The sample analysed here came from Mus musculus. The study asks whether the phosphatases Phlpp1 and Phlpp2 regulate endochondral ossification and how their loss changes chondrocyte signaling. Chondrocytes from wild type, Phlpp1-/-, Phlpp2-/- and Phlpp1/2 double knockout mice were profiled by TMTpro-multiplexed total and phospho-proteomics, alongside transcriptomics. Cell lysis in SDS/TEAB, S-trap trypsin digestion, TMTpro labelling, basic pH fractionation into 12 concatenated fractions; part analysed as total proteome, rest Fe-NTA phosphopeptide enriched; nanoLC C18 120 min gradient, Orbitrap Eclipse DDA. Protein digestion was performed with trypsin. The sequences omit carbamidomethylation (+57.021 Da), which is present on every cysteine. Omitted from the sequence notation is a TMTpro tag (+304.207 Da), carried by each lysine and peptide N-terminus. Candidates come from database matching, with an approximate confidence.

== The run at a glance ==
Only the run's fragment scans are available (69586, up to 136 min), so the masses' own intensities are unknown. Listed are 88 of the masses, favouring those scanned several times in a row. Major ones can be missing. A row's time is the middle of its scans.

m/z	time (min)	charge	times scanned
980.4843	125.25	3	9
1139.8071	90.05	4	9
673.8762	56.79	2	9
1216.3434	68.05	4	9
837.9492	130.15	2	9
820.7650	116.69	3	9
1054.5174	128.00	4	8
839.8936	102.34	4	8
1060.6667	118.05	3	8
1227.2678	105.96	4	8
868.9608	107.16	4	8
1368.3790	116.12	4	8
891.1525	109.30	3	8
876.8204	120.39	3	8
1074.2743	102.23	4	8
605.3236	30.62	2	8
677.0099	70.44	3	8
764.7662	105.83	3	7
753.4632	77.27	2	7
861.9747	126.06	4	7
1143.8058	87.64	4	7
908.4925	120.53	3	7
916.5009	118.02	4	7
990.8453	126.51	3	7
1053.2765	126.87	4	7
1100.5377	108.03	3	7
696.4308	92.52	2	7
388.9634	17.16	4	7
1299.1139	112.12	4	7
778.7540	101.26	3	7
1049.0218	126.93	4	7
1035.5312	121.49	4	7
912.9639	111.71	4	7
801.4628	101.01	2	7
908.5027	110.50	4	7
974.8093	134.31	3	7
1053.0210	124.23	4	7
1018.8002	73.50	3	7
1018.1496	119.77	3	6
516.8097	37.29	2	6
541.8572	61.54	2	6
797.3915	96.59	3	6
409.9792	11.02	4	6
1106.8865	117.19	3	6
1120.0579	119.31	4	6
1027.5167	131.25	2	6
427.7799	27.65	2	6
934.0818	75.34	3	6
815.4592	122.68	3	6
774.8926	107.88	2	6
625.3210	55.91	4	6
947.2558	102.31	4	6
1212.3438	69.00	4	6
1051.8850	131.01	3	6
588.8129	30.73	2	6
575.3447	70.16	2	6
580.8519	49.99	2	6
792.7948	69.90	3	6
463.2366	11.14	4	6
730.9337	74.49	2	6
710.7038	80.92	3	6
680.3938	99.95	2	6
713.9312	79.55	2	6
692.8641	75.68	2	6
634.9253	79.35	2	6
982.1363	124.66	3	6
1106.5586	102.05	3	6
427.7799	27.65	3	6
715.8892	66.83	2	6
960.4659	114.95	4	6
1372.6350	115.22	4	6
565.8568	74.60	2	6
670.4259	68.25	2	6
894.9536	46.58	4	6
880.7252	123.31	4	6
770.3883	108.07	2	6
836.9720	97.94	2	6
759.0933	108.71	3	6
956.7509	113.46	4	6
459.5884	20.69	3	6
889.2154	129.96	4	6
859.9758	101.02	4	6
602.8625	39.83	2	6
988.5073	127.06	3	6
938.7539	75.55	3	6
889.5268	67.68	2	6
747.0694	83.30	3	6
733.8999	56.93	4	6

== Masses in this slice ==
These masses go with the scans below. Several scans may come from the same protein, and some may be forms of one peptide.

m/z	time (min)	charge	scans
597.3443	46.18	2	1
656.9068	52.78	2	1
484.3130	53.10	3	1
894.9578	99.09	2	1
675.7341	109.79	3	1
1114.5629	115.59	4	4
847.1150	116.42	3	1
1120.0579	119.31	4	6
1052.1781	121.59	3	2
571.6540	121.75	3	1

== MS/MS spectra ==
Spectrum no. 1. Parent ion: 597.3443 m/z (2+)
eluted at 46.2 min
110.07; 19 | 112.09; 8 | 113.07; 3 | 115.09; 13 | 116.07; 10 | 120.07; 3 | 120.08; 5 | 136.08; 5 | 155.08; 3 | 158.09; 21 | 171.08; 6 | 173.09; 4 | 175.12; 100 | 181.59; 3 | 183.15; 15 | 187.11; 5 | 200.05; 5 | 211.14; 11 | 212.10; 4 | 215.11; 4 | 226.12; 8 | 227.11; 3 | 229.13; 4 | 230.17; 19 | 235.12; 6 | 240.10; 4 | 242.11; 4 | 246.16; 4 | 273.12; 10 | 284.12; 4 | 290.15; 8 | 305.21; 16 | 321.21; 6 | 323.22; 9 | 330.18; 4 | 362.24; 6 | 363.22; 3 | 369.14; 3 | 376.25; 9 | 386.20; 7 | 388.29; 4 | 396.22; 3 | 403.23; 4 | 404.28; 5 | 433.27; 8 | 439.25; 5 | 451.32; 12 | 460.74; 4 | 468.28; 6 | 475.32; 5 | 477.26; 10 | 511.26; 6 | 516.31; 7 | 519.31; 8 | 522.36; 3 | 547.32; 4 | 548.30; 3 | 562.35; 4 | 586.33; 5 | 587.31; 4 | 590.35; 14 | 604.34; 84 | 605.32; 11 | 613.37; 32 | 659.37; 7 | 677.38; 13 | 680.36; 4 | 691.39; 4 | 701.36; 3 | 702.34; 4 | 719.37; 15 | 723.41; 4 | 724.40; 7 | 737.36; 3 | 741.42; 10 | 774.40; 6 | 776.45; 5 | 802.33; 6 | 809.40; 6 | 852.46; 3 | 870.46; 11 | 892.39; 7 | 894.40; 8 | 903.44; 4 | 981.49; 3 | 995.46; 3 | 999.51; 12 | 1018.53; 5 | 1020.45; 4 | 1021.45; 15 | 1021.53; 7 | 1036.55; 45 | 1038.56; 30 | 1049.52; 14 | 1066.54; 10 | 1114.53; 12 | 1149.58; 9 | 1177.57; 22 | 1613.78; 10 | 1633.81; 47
Peptide call: GLN[+0.9840]SVATAR [99%]
From: Epoxide hydrolase 1 (Ephx1, Q9D379)
Assignments: 112.09 imm. R-NH3 | 158.09 y1-NH3 | 175.12 y1 | 229.13 y2-NH3 | 246.16 y2 | 305.21 tag ion | 330.18 y3-NH3 | 362.24 b1 | 475.32 b2 | 562.35 a3 | 586.33 y6-H2O | 587.31 y6-NH3 | 590.35 b3 | 604.34 y6 | 659.37 b4-H2O | 677.38 b4 | 701.36 y7-H2O | 702.34 y7-NH3 | 719.37 y7 | 776.45 b5

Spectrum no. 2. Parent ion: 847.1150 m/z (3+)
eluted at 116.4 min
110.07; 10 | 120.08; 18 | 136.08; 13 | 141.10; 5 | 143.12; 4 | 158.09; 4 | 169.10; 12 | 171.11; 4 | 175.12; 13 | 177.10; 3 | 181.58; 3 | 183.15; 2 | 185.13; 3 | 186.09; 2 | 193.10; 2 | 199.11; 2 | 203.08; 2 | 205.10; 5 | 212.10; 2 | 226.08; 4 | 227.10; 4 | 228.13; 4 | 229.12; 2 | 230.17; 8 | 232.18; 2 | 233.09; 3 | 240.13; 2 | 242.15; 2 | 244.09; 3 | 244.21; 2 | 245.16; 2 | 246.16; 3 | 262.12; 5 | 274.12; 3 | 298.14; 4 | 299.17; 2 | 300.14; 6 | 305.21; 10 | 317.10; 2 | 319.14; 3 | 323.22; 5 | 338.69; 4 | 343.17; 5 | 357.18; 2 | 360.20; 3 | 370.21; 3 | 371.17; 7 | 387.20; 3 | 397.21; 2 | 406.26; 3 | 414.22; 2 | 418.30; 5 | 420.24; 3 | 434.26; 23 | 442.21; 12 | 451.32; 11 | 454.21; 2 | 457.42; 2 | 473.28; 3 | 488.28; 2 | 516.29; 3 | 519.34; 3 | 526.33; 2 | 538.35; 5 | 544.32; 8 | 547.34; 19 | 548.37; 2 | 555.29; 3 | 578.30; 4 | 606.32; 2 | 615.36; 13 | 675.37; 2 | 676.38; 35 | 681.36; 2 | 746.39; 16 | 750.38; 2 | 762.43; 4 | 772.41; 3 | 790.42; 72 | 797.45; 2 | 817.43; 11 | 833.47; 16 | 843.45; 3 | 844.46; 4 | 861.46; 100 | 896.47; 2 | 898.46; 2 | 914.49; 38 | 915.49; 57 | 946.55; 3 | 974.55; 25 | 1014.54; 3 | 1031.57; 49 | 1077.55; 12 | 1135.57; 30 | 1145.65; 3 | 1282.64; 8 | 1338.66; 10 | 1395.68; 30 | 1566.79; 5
Peptide call: ELENALGIGGFGYPAMAAINAR [99%]
From: Protein disulfide-isomerase A6 (Pdia6, Q922R8)
Assignments: 120.08 imm. F | 136.08 imm. Y | 141.10 int. PA-CO | 143.12 int. LG-CO | 158.09 y1-NH3 | 169.10 int. PA | 171.11 int. LG | 175.12 y1 | 177.10 int. GF-CO | 185.13 int. AL | 186.09 int. NA | 203.08 int. AM | 205.10 int. GF | 226.08 int. EN-H2O | 228.13 int. IN | 242.15 int. ALG | 244.09 int. EN | 246.16 y2 | 262.12 int. GGF | 274.12 int. AMA | 299.17 int. NAL | 300.14 int. PAM | 305.21 tag ion | 319.14 int. GGFG | 343.17 y3-NH3 | 357.18 int. LEN | 360.20 y3 | 370.21 int. AAIN | 371.17 int. PAMA | 387.20 int. MAAI | 406.26 a1 | 434.26 b1 | 442.21 int. PAMAA | 473.28 y4 | 519.34 a2 | 544.32 y5 | 547.34 b2 | 555.29 int. PAMAAI | 615.36 y6 | 676.38 b3 | 746.39 y7 | 762.43 a4 | 772.41 b4-H2O | 790.42 b4 | 817.43 y8 | 833.47 a5 | 843.45 b5-H2O | 861.46 b5 | 914.49 y9 | 946.55 a6 | 974.55 b6 | 1014.54 b7-NH3 | 1031.57 b7 | 1077.55 y10 | 1338.66 y13 | 1395.68 y14

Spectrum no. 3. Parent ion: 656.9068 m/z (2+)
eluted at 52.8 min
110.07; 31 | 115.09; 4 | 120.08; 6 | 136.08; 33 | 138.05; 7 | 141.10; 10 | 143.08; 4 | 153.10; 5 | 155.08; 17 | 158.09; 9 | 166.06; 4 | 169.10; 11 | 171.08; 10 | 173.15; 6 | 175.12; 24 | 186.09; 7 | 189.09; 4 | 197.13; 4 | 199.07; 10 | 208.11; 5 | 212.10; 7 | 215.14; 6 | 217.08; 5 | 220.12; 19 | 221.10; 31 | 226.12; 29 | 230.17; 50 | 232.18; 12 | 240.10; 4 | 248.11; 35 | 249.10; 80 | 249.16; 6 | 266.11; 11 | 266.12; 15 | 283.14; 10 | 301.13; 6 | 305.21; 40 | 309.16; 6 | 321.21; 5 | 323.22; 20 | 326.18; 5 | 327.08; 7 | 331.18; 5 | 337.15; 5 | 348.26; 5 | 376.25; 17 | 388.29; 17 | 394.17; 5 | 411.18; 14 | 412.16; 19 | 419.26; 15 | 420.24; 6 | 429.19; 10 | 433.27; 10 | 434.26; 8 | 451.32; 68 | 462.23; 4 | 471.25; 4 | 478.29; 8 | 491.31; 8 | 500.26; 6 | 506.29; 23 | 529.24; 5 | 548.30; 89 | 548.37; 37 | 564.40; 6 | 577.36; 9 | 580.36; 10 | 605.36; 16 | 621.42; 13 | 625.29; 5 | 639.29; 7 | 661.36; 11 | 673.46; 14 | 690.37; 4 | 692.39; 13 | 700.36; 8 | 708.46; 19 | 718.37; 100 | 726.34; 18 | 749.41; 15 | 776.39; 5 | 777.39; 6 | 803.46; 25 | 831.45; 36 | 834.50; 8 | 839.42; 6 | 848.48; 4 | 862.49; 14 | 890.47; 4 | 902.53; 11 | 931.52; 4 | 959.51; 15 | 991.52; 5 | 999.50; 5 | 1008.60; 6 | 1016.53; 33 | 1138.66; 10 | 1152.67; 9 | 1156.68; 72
Peptide call: NSVSGIK [90%]
From: Pogo transposable element with ZNF domain (Pogz, Q8BZH4)
Assignments: 305.21 tag ion | 419.26 b1 | 451.32 y1 | 478.29 a2 | 506.29 b2 | 564.40 y2 | 577.36 a3 | 605.36 b3 | 621.42 y3 | 692.39 b4 | 708.46 y4 | 749.41 b5 | 834.50 a6 | 862.49 b6

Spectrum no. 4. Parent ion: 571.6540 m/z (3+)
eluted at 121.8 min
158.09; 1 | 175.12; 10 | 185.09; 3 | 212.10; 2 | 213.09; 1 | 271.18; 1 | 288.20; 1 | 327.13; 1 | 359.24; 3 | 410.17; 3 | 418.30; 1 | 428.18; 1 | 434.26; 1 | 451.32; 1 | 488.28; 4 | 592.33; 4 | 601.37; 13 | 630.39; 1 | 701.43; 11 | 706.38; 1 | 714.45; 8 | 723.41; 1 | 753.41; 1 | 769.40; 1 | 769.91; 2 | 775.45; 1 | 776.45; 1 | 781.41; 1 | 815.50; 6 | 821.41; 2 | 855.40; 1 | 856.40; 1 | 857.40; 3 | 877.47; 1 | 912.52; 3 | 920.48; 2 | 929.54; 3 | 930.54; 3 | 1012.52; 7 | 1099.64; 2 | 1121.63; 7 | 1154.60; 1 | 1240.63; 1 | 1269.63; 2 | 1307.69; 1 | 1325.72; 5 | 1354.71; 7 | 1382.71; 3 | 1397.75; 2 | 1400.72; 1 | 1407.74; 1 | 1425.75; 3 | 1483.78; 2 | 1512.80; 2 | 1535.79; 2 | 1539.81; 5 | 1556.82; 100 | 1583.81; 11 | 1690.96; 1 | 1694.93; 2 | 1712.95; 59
Peptide call: TGEAIVDAALSALR with a sodium ion in place of a proton (+21.982 Da); the site is not settled [90%]
From: Protein disulfide-isomerase A6 (Pdia6, Q922R8)
Assignments: 158.09 y1-NH3 | 175.12 y1 | 271.18 y2-NH3 | 288.20 y2 | 359.24 y3 | 592.33 b3 | 630.39 y6 | 701.43 y7 | 776.45 b5 | 821.41 y8-NH3 | 920.48 y9-NH3 | 1012.52 b7 | 1121.63 y11 | 1154.60 b9 | 1307.69 y13 | 1354.71 b11 | 1397.75 a12 | 1407.74 b12-H2O | 1425.75 b12 | 1712.95 precursor

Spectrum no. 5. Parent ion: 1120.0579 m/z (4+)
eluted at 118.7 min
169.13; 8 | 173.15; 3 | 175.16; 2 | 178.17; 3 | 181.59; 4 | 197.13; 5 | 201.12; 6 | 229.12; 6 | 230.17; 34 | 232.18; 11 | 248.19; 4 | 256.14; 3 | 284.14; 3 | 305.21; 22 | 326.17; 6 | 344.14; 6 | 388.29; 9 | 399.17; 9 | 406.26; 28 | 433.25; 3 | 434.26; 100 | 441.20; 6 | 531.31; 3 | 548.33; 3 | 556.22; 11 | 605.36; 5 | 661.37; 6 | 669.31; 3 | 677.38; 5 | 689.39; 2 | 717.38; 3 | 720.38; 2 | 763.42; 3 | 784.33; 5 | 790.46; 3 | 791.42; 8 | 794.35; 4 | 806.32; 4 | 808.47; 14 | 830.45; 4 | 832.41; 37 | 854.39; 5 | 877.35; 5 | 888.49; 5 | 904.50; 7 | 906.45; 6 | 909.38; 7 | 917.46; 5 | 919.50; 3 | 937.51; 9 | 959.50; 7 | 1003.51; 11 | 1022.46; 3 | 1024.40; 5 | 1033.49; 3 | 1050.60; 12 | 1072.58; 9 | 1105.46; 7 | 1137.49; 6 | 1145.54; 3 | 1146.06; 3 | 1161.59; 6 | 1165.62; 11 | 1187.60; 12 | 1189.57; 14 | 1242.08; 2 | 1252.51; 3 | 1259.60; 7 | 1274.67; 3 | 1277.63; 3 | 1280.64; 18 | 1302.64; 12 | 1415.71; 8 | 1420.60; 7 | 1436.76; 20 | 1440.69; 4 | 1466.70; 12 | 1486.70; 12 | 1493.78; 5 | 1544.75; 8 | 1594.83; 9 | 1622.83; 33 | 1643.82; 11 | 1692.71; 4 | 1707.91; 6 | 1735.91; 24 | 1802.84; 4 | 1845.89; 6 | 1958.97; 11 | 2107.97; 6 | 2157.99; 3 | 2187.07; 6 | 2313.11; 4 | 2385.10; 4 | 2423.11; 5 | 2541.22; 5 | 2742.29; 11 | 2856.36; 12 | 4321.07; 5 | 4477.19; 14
Peptide call: EPWDGKDGELPVEDDIDLSDVELDDLEKDEL and a sodium ion in place of a proton (+21.982 Da), position not fixed by the fragments [90%]
From: Protein disulfide-isomerase A6 (Pdia6, Q922R8)
Assignments: 169.13 int. PV-CO | 197.13 int. PV | 201.12 int. LS | 229.12 int. VE | 256.14 int. PW-CO | 284.14 int. PW | 305.21 tag ion | 326.17 int. PVE | 344.14 int. VED | 399.17 int. PWD | 406.26 a1 | 434.26 b1 | 441.20 int. PVED | 531.31 b2 | 548.33 int. KD | 556.22 int. PVEDD | 605.36 int. DGK | 661.37 b6^2 | 669.31 int. PVEDDI | 677.38 int. EKD | 689.39 a3 | 717.38 b3 | 720.38 int. DGKD | 790.46 y4-H2O | 808.47 y4 | 832.41 b4 | 888.49 int. PWDGK | 919.50 y5-H2O | 937.51 y5 | 1003.51 int. PWDGKD | 1050.60 y6 | 1146.06 b15^2 | 1187.60 y7 | 1302.64 y8 | 1415.71 y9 | 1436.76 b7 | 1493.78 b8 | 1544.75 y10 | 1594.83 a9 | 1622.83 b9 | 1643.82 y11 | 1707.91 a10 | 1735.91 b10 | 1845.89 y13 | 1958.97 y14 | 2187.07 y16 | 2742.29 y21 | 4477.19 precursor

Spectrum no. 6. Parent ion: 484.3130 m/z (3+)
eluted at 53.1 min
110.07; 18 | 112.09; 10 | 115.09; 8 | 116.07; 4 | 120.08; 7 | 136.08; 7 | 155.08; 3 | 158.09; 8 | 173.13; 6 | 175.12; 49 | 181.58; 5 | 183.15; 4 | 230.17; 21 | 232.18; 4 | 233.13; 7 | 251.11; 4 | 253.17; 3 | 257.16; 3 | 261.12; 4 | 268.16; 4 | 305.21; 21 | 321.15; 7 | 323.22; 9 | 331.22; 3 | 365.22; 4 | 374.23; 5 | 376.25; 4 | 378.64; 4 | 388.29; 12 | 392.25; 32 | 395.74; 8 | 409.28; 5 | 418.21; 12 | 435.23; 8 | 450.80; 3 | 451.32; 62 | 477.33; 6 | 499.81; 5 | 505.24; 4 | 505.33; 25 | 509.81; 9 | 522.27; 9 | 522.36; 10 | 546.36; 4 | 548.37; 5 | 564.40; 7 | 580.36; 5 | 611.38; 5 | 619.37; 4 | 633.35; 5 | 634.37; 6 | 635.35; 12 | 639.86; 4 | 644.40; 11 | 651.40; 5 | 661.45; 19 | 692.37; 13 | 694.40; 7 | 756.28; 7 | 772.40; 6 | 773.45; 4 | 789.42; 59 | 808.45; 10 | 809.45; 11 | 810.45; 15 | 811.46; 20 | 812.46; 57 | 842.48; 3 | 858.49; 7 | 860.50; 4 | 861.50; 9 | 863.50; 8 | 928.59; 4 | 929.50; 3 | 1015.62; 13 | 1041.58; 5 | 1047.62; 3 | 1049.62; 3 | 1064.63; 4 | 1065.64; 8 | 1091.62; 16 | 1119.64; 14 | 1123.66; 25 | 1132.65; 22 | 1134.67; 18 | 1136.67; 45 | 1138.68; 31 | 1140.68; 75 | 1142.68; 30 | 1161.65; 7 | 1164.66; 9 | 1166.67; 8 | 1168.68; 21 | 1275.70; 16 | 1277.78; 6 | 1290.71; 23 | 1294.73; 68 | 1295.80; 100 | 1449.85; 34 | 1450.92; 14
Peptide call: SIERPLK [90%]
From: Very-long-chain (3R)-3-hydroxyacyl-CoA dehydratase 2 (Hacd2, Q9D3B1) (or a close relative)
Assignments: 112.09 imm. R-NH3 | 305.21 tag ion | 392.25 b1 | 395.74 b4^2 | 409.28 y4^2 | 451.32 y1 | 477.33 a2 | 505.33 b2 | 564.40 y2 | 634.37 b3 | 661.45 y3 | 773.45 b4-NH3 | 928.59 y5-H2O | 1450.92 precursor

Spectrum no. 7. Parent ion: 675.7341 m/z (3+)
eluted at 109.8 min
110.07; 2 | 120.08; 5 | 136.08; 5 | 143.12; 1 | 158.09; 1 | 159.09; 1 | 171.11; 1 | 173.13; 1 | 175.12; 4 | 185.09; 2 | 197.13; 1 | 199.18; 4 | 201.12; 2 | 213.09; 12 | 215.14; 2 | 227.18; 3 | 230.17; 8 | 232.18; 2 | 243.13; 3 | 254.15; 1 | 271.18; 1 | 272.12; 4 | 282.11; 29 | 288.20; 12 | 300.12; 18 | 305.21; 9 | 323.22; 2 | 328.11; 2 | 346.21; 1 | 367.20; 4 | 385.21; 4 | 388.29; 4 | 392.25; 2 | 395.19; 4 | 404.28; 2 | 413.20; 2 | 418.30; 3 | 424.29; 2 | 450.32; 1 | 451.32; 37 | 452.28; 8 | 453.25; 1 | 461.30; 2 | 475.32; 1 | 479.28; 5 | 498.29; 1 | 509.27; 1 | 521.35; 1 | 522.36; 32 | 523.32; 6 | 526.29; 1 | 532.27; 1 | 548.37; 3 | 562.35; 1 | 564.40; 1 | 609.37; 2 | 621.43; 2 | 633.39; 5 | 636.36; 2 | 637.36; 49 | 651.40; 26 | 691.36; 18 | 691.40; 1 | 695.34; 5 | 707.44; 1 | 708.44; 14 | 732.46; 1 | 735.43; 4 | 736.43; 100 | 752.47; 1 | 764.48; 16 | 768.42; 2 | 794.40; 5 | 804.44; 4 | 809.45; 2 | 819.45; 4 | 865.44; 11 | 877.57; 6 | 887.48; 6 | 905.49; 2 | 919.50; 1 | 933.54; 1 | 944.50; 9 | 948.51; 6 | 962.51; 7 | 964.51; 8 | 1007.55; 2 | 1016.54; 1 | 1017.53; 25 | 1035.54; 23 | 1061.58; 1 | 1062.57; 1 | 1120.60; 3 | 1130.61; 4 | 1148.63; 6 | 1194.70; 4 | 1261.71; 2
Peptide call: FANVPDSILLEAK [99%]
From: Pogo transposable element with ZNF domain (Pogz, Q8BZH4)
Assignments: 120.08 imm. F | 173.13 int. SI-CO | 185.09 int. PD-CO | 197.13 int. VP | 199.18 int. IL-CO | 201.12 int. SI | 213.09 int. PD | 215.14 int. LE-CO | 227.18 int. IL | 243.13 int. LE | 282.11 int. PDS-H2O | 300.12 int. PDS | 305.21 tag ion | 413.20 int. PDSI | 424.29 a1 | 451.32 y1 | 452.28 b1 | 522.36 y2 | 523.32 b2 | 526.29 int. PDSIL | 609.37 a3 | 633.39 y3-H2O | 637.36 b3 | 651.40 y3 | 708.44 a4 | 736.43 b4 | 764.48 y4 | 877.57 y5 | 948.51 b6 | 1007.55 a7 | 1017.53 b7-H2O | 1035.54 b7 | 1130.61 b8-H2O | 1148.63 b8 | 1261.71 b9

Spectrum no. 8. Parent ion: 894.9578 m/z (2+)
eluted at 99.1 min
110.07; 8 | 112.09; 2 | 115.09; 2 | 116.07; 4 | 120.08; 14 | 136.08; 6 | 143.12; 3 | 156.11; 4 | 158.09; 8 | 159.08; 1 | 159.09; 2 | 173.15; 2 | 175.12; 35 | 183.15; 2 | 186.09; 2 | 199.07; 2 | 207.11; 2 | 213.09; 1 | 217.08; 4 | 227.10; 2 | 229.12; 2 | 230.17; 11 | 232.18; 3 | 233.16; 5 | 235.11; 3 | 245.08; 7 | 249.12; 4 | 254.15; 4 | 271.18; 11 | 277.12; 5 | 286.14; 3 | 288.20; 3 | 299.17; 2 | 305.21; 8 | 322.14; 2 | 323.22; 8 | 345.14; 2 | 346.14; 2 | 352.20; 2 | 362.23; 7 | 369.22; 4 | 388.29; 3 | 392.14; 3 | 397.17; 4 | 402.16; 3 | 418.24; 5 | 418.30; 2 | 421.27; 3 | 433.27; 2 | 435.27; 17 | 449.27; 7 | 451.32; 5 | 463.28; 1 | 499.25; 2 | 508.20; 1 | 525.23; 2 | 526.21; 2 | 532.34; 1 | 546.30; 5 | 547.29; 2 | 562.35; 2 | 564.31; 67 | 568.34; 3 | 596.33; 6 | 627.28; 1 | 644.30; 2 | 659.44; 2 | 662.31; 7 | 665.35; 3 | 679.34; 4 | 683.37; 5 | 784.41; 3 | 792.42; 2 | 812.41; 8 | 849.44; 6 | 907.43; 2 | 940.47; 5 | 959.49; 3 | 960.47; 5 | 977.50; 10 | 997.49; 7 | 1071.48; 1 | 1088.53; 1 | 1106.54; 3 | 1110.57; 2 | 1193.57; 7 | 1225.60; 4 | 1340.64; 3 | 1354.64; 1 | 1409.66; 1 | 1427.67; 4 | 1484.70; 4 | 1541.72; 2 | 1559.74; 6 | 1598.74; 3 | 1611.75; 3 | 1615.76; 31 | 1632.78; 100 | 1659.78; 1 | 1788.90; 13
Peptide call: GSFSEQGIN[+0.9840]EFLR [99%]
From: Protein disulfide-isomerase A6 (Pdia6, Q922R8)
Assignments: 112.09 imm. R-NH3 | 120.08 imm. F | 158.09 y1-NH3 | 175.12 y1 | 186.09 int. QG | 199.07 int. SE-H2O | 207.11 int. SF-CO | 217.08 int. SE | 229.12 int. IN[+0.9840] | 235.11 int. SF | 245.08 int. N[+0.9840]E | 249.12 int. EF-CO | 271.18 y2-NH3 | 277.12 int. EF | 286.14 int. GIN[+0.9840] | 288.20 y2 | 299.17 int. QGI | 305.21 tag ion | 322.14 int. SFS | 345.14 int. SEQ | 362.23 b1 | 392.14 int. N[+0.9840]EF | 402.16 int. SEQG | 418.24 y3-NH3 | 421.27 a2 | 435.27 y3 | 449.27 b2 | 546.30 y4-H2O | 547.29 y4-NH3 | 564.31 y4 | 568.34 a3 | 596.33 b3 | 662.31 y5-NH3 | 665.35 b4-H2O | 679.34 y5 | 683.37 b4 | 784.41 a5 | 792.42 y6 | 812.41 b5 | 849.44 y7 | 940.47 b6 | 959.49 y8-H2O | 960.47 y8-NH3 | 977.50 y8 | 997.49 b7 | 1088.53 y9-H2O | 1106.54 y9 | 1110.57 b8 | 1193.57 y10 | 1225.60 b9 | 1340.64 y11 | 1354.64 b10 | 1409.66 y12-H2O | 1427.67 y12 | 1788.90 precursor

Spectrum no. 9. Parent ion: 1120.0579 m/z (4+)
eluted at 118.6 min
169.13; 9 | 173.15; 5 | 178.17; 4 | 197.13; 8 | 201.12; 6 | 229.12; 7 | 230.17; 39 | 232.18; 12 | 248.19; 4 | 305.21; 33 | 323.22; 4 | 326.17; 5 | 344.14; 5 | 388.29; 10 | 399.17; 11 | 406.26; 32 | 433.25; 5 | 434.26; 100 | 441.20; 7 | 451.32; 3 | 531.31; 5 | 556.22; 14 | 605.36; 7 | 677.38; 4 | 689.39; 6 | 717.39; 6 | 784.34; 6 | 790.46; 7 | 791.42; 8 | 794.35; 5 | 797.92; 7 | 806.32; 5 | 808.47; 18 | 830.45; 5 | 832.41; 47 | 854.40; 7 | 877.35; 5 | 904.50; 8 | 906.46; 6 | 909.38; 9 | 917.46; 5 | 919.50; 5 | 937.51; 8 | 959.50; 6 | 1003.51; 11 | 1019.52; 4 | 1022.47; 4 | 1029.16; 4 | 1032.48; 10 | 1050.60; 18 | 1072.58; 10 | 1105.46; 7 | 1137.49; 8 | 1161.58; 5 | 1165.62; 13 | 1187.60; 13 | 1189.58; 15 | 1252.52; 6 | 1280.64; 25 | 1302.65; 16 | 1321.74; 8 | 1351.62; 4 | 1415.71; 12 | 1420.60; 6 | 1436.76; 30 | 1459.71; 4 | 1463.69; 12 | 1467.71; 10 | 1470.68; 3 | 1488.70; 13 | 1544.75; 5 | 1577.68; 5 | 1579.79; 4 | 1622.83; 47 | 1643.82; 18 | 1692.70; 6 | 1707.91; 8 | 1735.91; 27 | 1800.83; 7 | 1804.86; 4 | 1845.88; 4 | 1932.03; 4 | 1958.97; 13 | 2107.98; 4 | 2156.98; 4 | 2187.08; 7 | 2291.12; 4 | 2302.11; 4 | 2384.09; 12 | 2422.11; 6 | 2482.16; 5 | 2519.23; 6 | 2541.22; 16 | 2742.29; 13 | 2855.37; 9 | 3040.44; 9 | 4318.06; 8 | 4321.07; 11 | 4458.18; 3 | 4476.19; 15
The same precursor as scan 5 and at about the same time. Recurring here: that scan's y7, y9, y10, y11, y13, y14, y16 and y21.
Peptide call: EPWDGKDGELPVEDDIDLSDVELDDLEKDEL + a sodium ion in place of a proton (+21.982 Da) (site open) [90%]
From: Protein disulfide-isomerase A6 (Pdia6, Q922R8)
Assignments: 169.13 int. PV-CO | 197.13 int. PV | 201.12 int. LS | 229.12 int. VE | 305.21 tag ion | 326.17 int. PVE | 344.14 int. VED | 399.17 int. PWD | 406.26 a1 | 434.26 b1 | 441.20 int. PVED | 531.31 b2 | 556.22 int. PVEDD | 605.36 int. DGK | 677.38 int. EKD | 689.39 a3 | 717.39 b3 | 790.46 y4-H2O | 808.47 y4 | 832.41 b4 | 919.50 y5-H2O | 937.51 y5 | 1003.51 int. PWDGKD | 1050.60 y6 | 1187.60 y7 | 1321.74 b6 | 1415.71 y9 | 1436.76 b7 | 1544.75 y10 | 1622.83 b9 | 1643.82 y11 | 1707.91 a10 | 1735.91 b10 | 1845.88 y13 | 1932.03 b12 | 1958.97 y14 | 2187.08 y16 | 2291.12 b15 | 2302.11 y17 | 2519.23 b17 | 2742.29 y21 | 2855.37 y22

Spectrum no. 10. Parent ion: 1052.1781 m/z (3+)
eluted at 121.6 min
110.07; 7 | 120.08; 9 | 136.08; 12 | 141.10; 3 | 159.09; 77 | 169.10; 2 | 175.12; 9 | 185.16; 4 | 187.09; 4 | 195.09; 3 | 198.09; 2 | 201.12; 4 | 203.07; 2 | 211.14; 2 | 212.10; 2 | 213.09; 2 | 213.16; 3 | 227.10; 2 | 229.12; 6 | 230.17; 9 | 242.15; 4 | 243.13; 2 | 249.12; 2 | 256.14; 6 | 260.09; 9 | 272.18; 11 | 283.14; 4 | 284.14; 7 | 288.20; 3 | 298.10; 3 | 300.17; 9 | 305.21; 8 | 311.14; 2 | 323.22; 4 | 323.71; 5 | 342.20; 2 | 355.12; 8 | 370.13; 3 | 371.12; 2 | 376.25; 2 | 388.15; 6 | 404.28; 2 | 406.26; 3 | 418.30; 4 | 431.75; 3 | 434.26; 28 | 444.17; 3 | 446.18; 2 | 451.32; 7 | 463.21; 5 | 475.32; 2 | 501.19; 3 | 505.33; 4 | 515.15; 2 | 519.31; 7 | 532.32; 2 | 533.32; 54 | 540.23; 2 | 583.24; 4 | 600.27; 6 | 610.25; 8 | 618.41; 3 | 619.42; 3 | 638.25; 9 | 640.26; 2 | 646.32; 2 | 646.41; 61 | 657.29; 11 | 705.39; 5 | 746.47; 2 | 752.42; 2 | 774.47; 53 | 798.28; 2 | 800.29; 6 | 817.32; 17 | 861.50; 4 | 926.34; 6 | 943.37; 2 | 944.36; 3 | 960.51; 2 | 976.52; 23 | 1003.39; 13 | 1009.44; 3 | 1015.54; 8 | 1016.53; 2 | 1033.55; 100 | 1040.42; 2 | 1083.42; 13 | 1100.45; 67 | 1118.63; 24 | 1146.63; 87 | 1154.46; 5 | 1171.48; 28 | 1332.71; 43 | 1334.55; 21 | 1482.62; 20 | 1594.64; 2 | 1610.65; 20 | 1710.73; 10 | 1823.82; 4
Peptide call: EVIQSDGLWLVEFYAPWCGHCQR [99%]
From: Protein disulfide-isomerase A6 (Pdia6, Q922R8)
Assignments: 110.07 imm. H | 120.08 imm. F | 136.08 imm. Y | 141.10 int. AP-CO | 159.09 imm. W | 169.10 int. AP | 175.12 y1 | 185.16 int. VI-CO | 195.09 int. GH | 201.12 int. VE-CO | 203.07 int. SD | 213.16 int. VI | 229.12 int. VE | 242.15 int. IQ | 256.14 int. PW-CO | 260.09 int. SDG | 272.18 int. LW-CO | 283.14 int. FY-CO | 284.14 int. PW | 298.10 int. HC | 300.17 int. LW | 305.21 tag ion | 311.14 int. FY | 342.20 int. LVE | 355.12 int. CGH | 388.15 int. QSDG | 406.26 a1 | 434.26 b1 | 444.17 int. PWC | 446.18 y3-NH3 | 463.21 y3 | 501.19 int. PWCG | 505.33 a2 | 515.15 int. CGHC | 533.32 b2 | 583.24 y4-NH3 | 600.27 y4 | 618.41 a3 | 638.25 int. PWCGH | 640.26 y5-NH3 | 646.41 b3 | 657.29 y5 | 746.47 a4 | 774.47 b4 | 798.28 int. PWCGHC | 800.29 y6-NH3 | 817.32 y6 | 861.50 b5 | 976.52 b6 | 1003.39 y7 | 1015.54 b7-H2O | 1016.53 b7-NH3 | 1033.55 b7 | 1083.42 y8-NH3 | 1100.45 y8 | 1118.63 a8 | 1146.63 b8 | 1154.46 y9-NH3 | 1171.48 y9 | 1332.71 b9 | 1334.55 y10 | 1610.65 y12

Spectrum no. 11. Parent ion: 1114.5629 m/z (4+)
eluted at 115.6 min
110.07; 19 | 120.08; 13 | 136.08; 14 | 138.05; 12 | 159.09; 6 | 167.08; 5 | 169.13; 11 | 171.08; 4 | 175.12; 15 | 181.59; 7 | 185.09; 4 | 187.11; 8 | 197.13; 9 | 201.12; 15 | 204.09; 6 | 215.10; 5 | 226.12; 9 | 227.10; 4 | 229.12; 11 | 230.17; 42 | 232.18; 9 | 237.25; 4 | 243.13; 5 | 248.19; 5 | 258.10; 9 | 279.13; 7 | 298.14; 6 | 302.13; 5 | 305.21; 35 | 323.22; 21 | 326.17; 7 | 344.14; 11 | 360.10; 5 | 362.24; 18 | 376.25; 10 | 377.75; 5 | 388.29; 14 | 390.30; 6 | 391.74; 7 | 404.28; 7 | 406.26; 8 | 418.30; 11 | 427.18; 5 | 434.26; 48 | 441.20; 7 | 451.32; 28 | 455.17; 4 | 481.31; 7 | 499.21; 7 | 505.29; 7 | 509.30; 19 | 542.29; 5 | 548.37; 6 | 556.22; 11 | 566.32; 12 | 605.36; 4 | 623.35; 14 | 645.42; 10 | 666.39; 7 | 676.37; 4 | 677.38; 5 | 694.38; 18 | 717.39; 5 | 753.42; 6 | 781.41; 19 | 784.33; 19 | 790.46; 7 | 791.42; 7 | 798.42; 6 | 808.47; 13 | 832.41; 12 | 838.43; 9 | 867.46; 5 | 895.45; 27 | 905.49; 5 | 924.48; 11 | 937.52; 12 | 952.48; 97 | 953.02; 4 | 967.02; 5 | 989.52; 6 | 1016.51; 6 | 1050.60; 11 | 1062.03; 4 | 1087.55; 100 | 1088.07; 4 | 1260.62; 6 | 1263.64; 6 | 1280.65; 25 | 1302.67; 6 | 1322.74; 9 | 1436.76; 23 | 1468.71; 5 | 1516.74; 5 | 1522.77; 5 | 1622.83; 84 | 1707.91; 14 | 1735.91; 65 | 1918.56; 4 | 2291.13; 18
Compared with scan 5, this peptide measures about 21.98 Da lighter. Shared peaks include that scan's b3, b4, b7, b9, b10, y4, y5 and y6. Moved by the same mass: scan 5's y8 to 1280.65, y10 to 1522.77.
Peptide call: EPWDGKDGELPVEDDIDLSDVELDDLEKDEL [90%]
From: Protein disulfide-isomerase A6 (Pdia6, Q922R8)
Assignments: 159.09 imm. W | 243.13 y2-H2O | 302.13 int. SDV | 305.21 tag ion | 326.17 int. PVE | 344.14 int. VED | 360.10 int. EDD | 406.26 a1 | 434.26 b1 | 441.20 int. PVED | 556.22 int. PVEDD | 605.36 int. DGK | 677.38 int. EKD | 717.39 b3 | 790.46 y4-H2O | 808.47 y4 | 832.41 b4 | 937.52 y5 | 1050.60 y6 | 1280.65 y8 | 1436.76 b7 | 1522.77 y10 | 1622.83 b9 | 1707.91 a10 | 1735.91 b10 | 2291.13 b15

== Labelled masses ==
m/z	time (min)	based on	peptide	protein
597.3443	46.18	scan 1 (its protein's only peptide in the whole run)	GLN[+0.9840]SVATAR	Ephx1 (rests on one peptide)
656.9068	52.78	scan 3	NSVSGIK	Pogz
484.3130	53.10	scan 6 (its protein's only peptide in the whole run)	SIERPLK	Hacd2 (or a close relative) (rests on one peptide)
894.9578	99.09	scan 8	GSFSEQGIN[+0.9840]EFLR	Pdia6
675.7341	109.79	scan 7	FANVPDSILLEAK	Pogz
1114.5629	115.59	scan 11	EPWDGKDGELPVEDDIDLSDVELDDLEKDEL	Pdia6
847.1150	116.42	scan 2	ELENALGIGGFGYPAMAAINAR	Pdia6
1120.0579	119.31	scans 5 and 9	EPWDGKDGELPVEDDIDLSDVELDDLEKDEL with a sodium ion in place of a proton (+21.982 Da); the site is not settled	Pdia6
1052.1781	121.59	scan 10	EVIQSDGLWLVEFYAPWCGHCQR	Pdia6
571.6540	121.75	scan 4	TGEAIVDAALSALR with a sodium ion in place of a proton (+21.982 Da); the site is not settled	Pdia6

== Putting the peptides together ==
- Scans 2, 4, 5, 8, 9, 10 and 11: 5 peptides of Protein disulfide-isomerase A6 (Pdia6, Q922R8). These scans cover residues 38-60, 119-132, 344-365, 374-386 and 410-440 of its 440 residues.
- Scans 3 and 7: 2 peptides of Pogo transposable element with ZNF domain (Pogz, Q8BZH4). These scans cover residues 804-810 and 1179-1191 of its 1409 residues.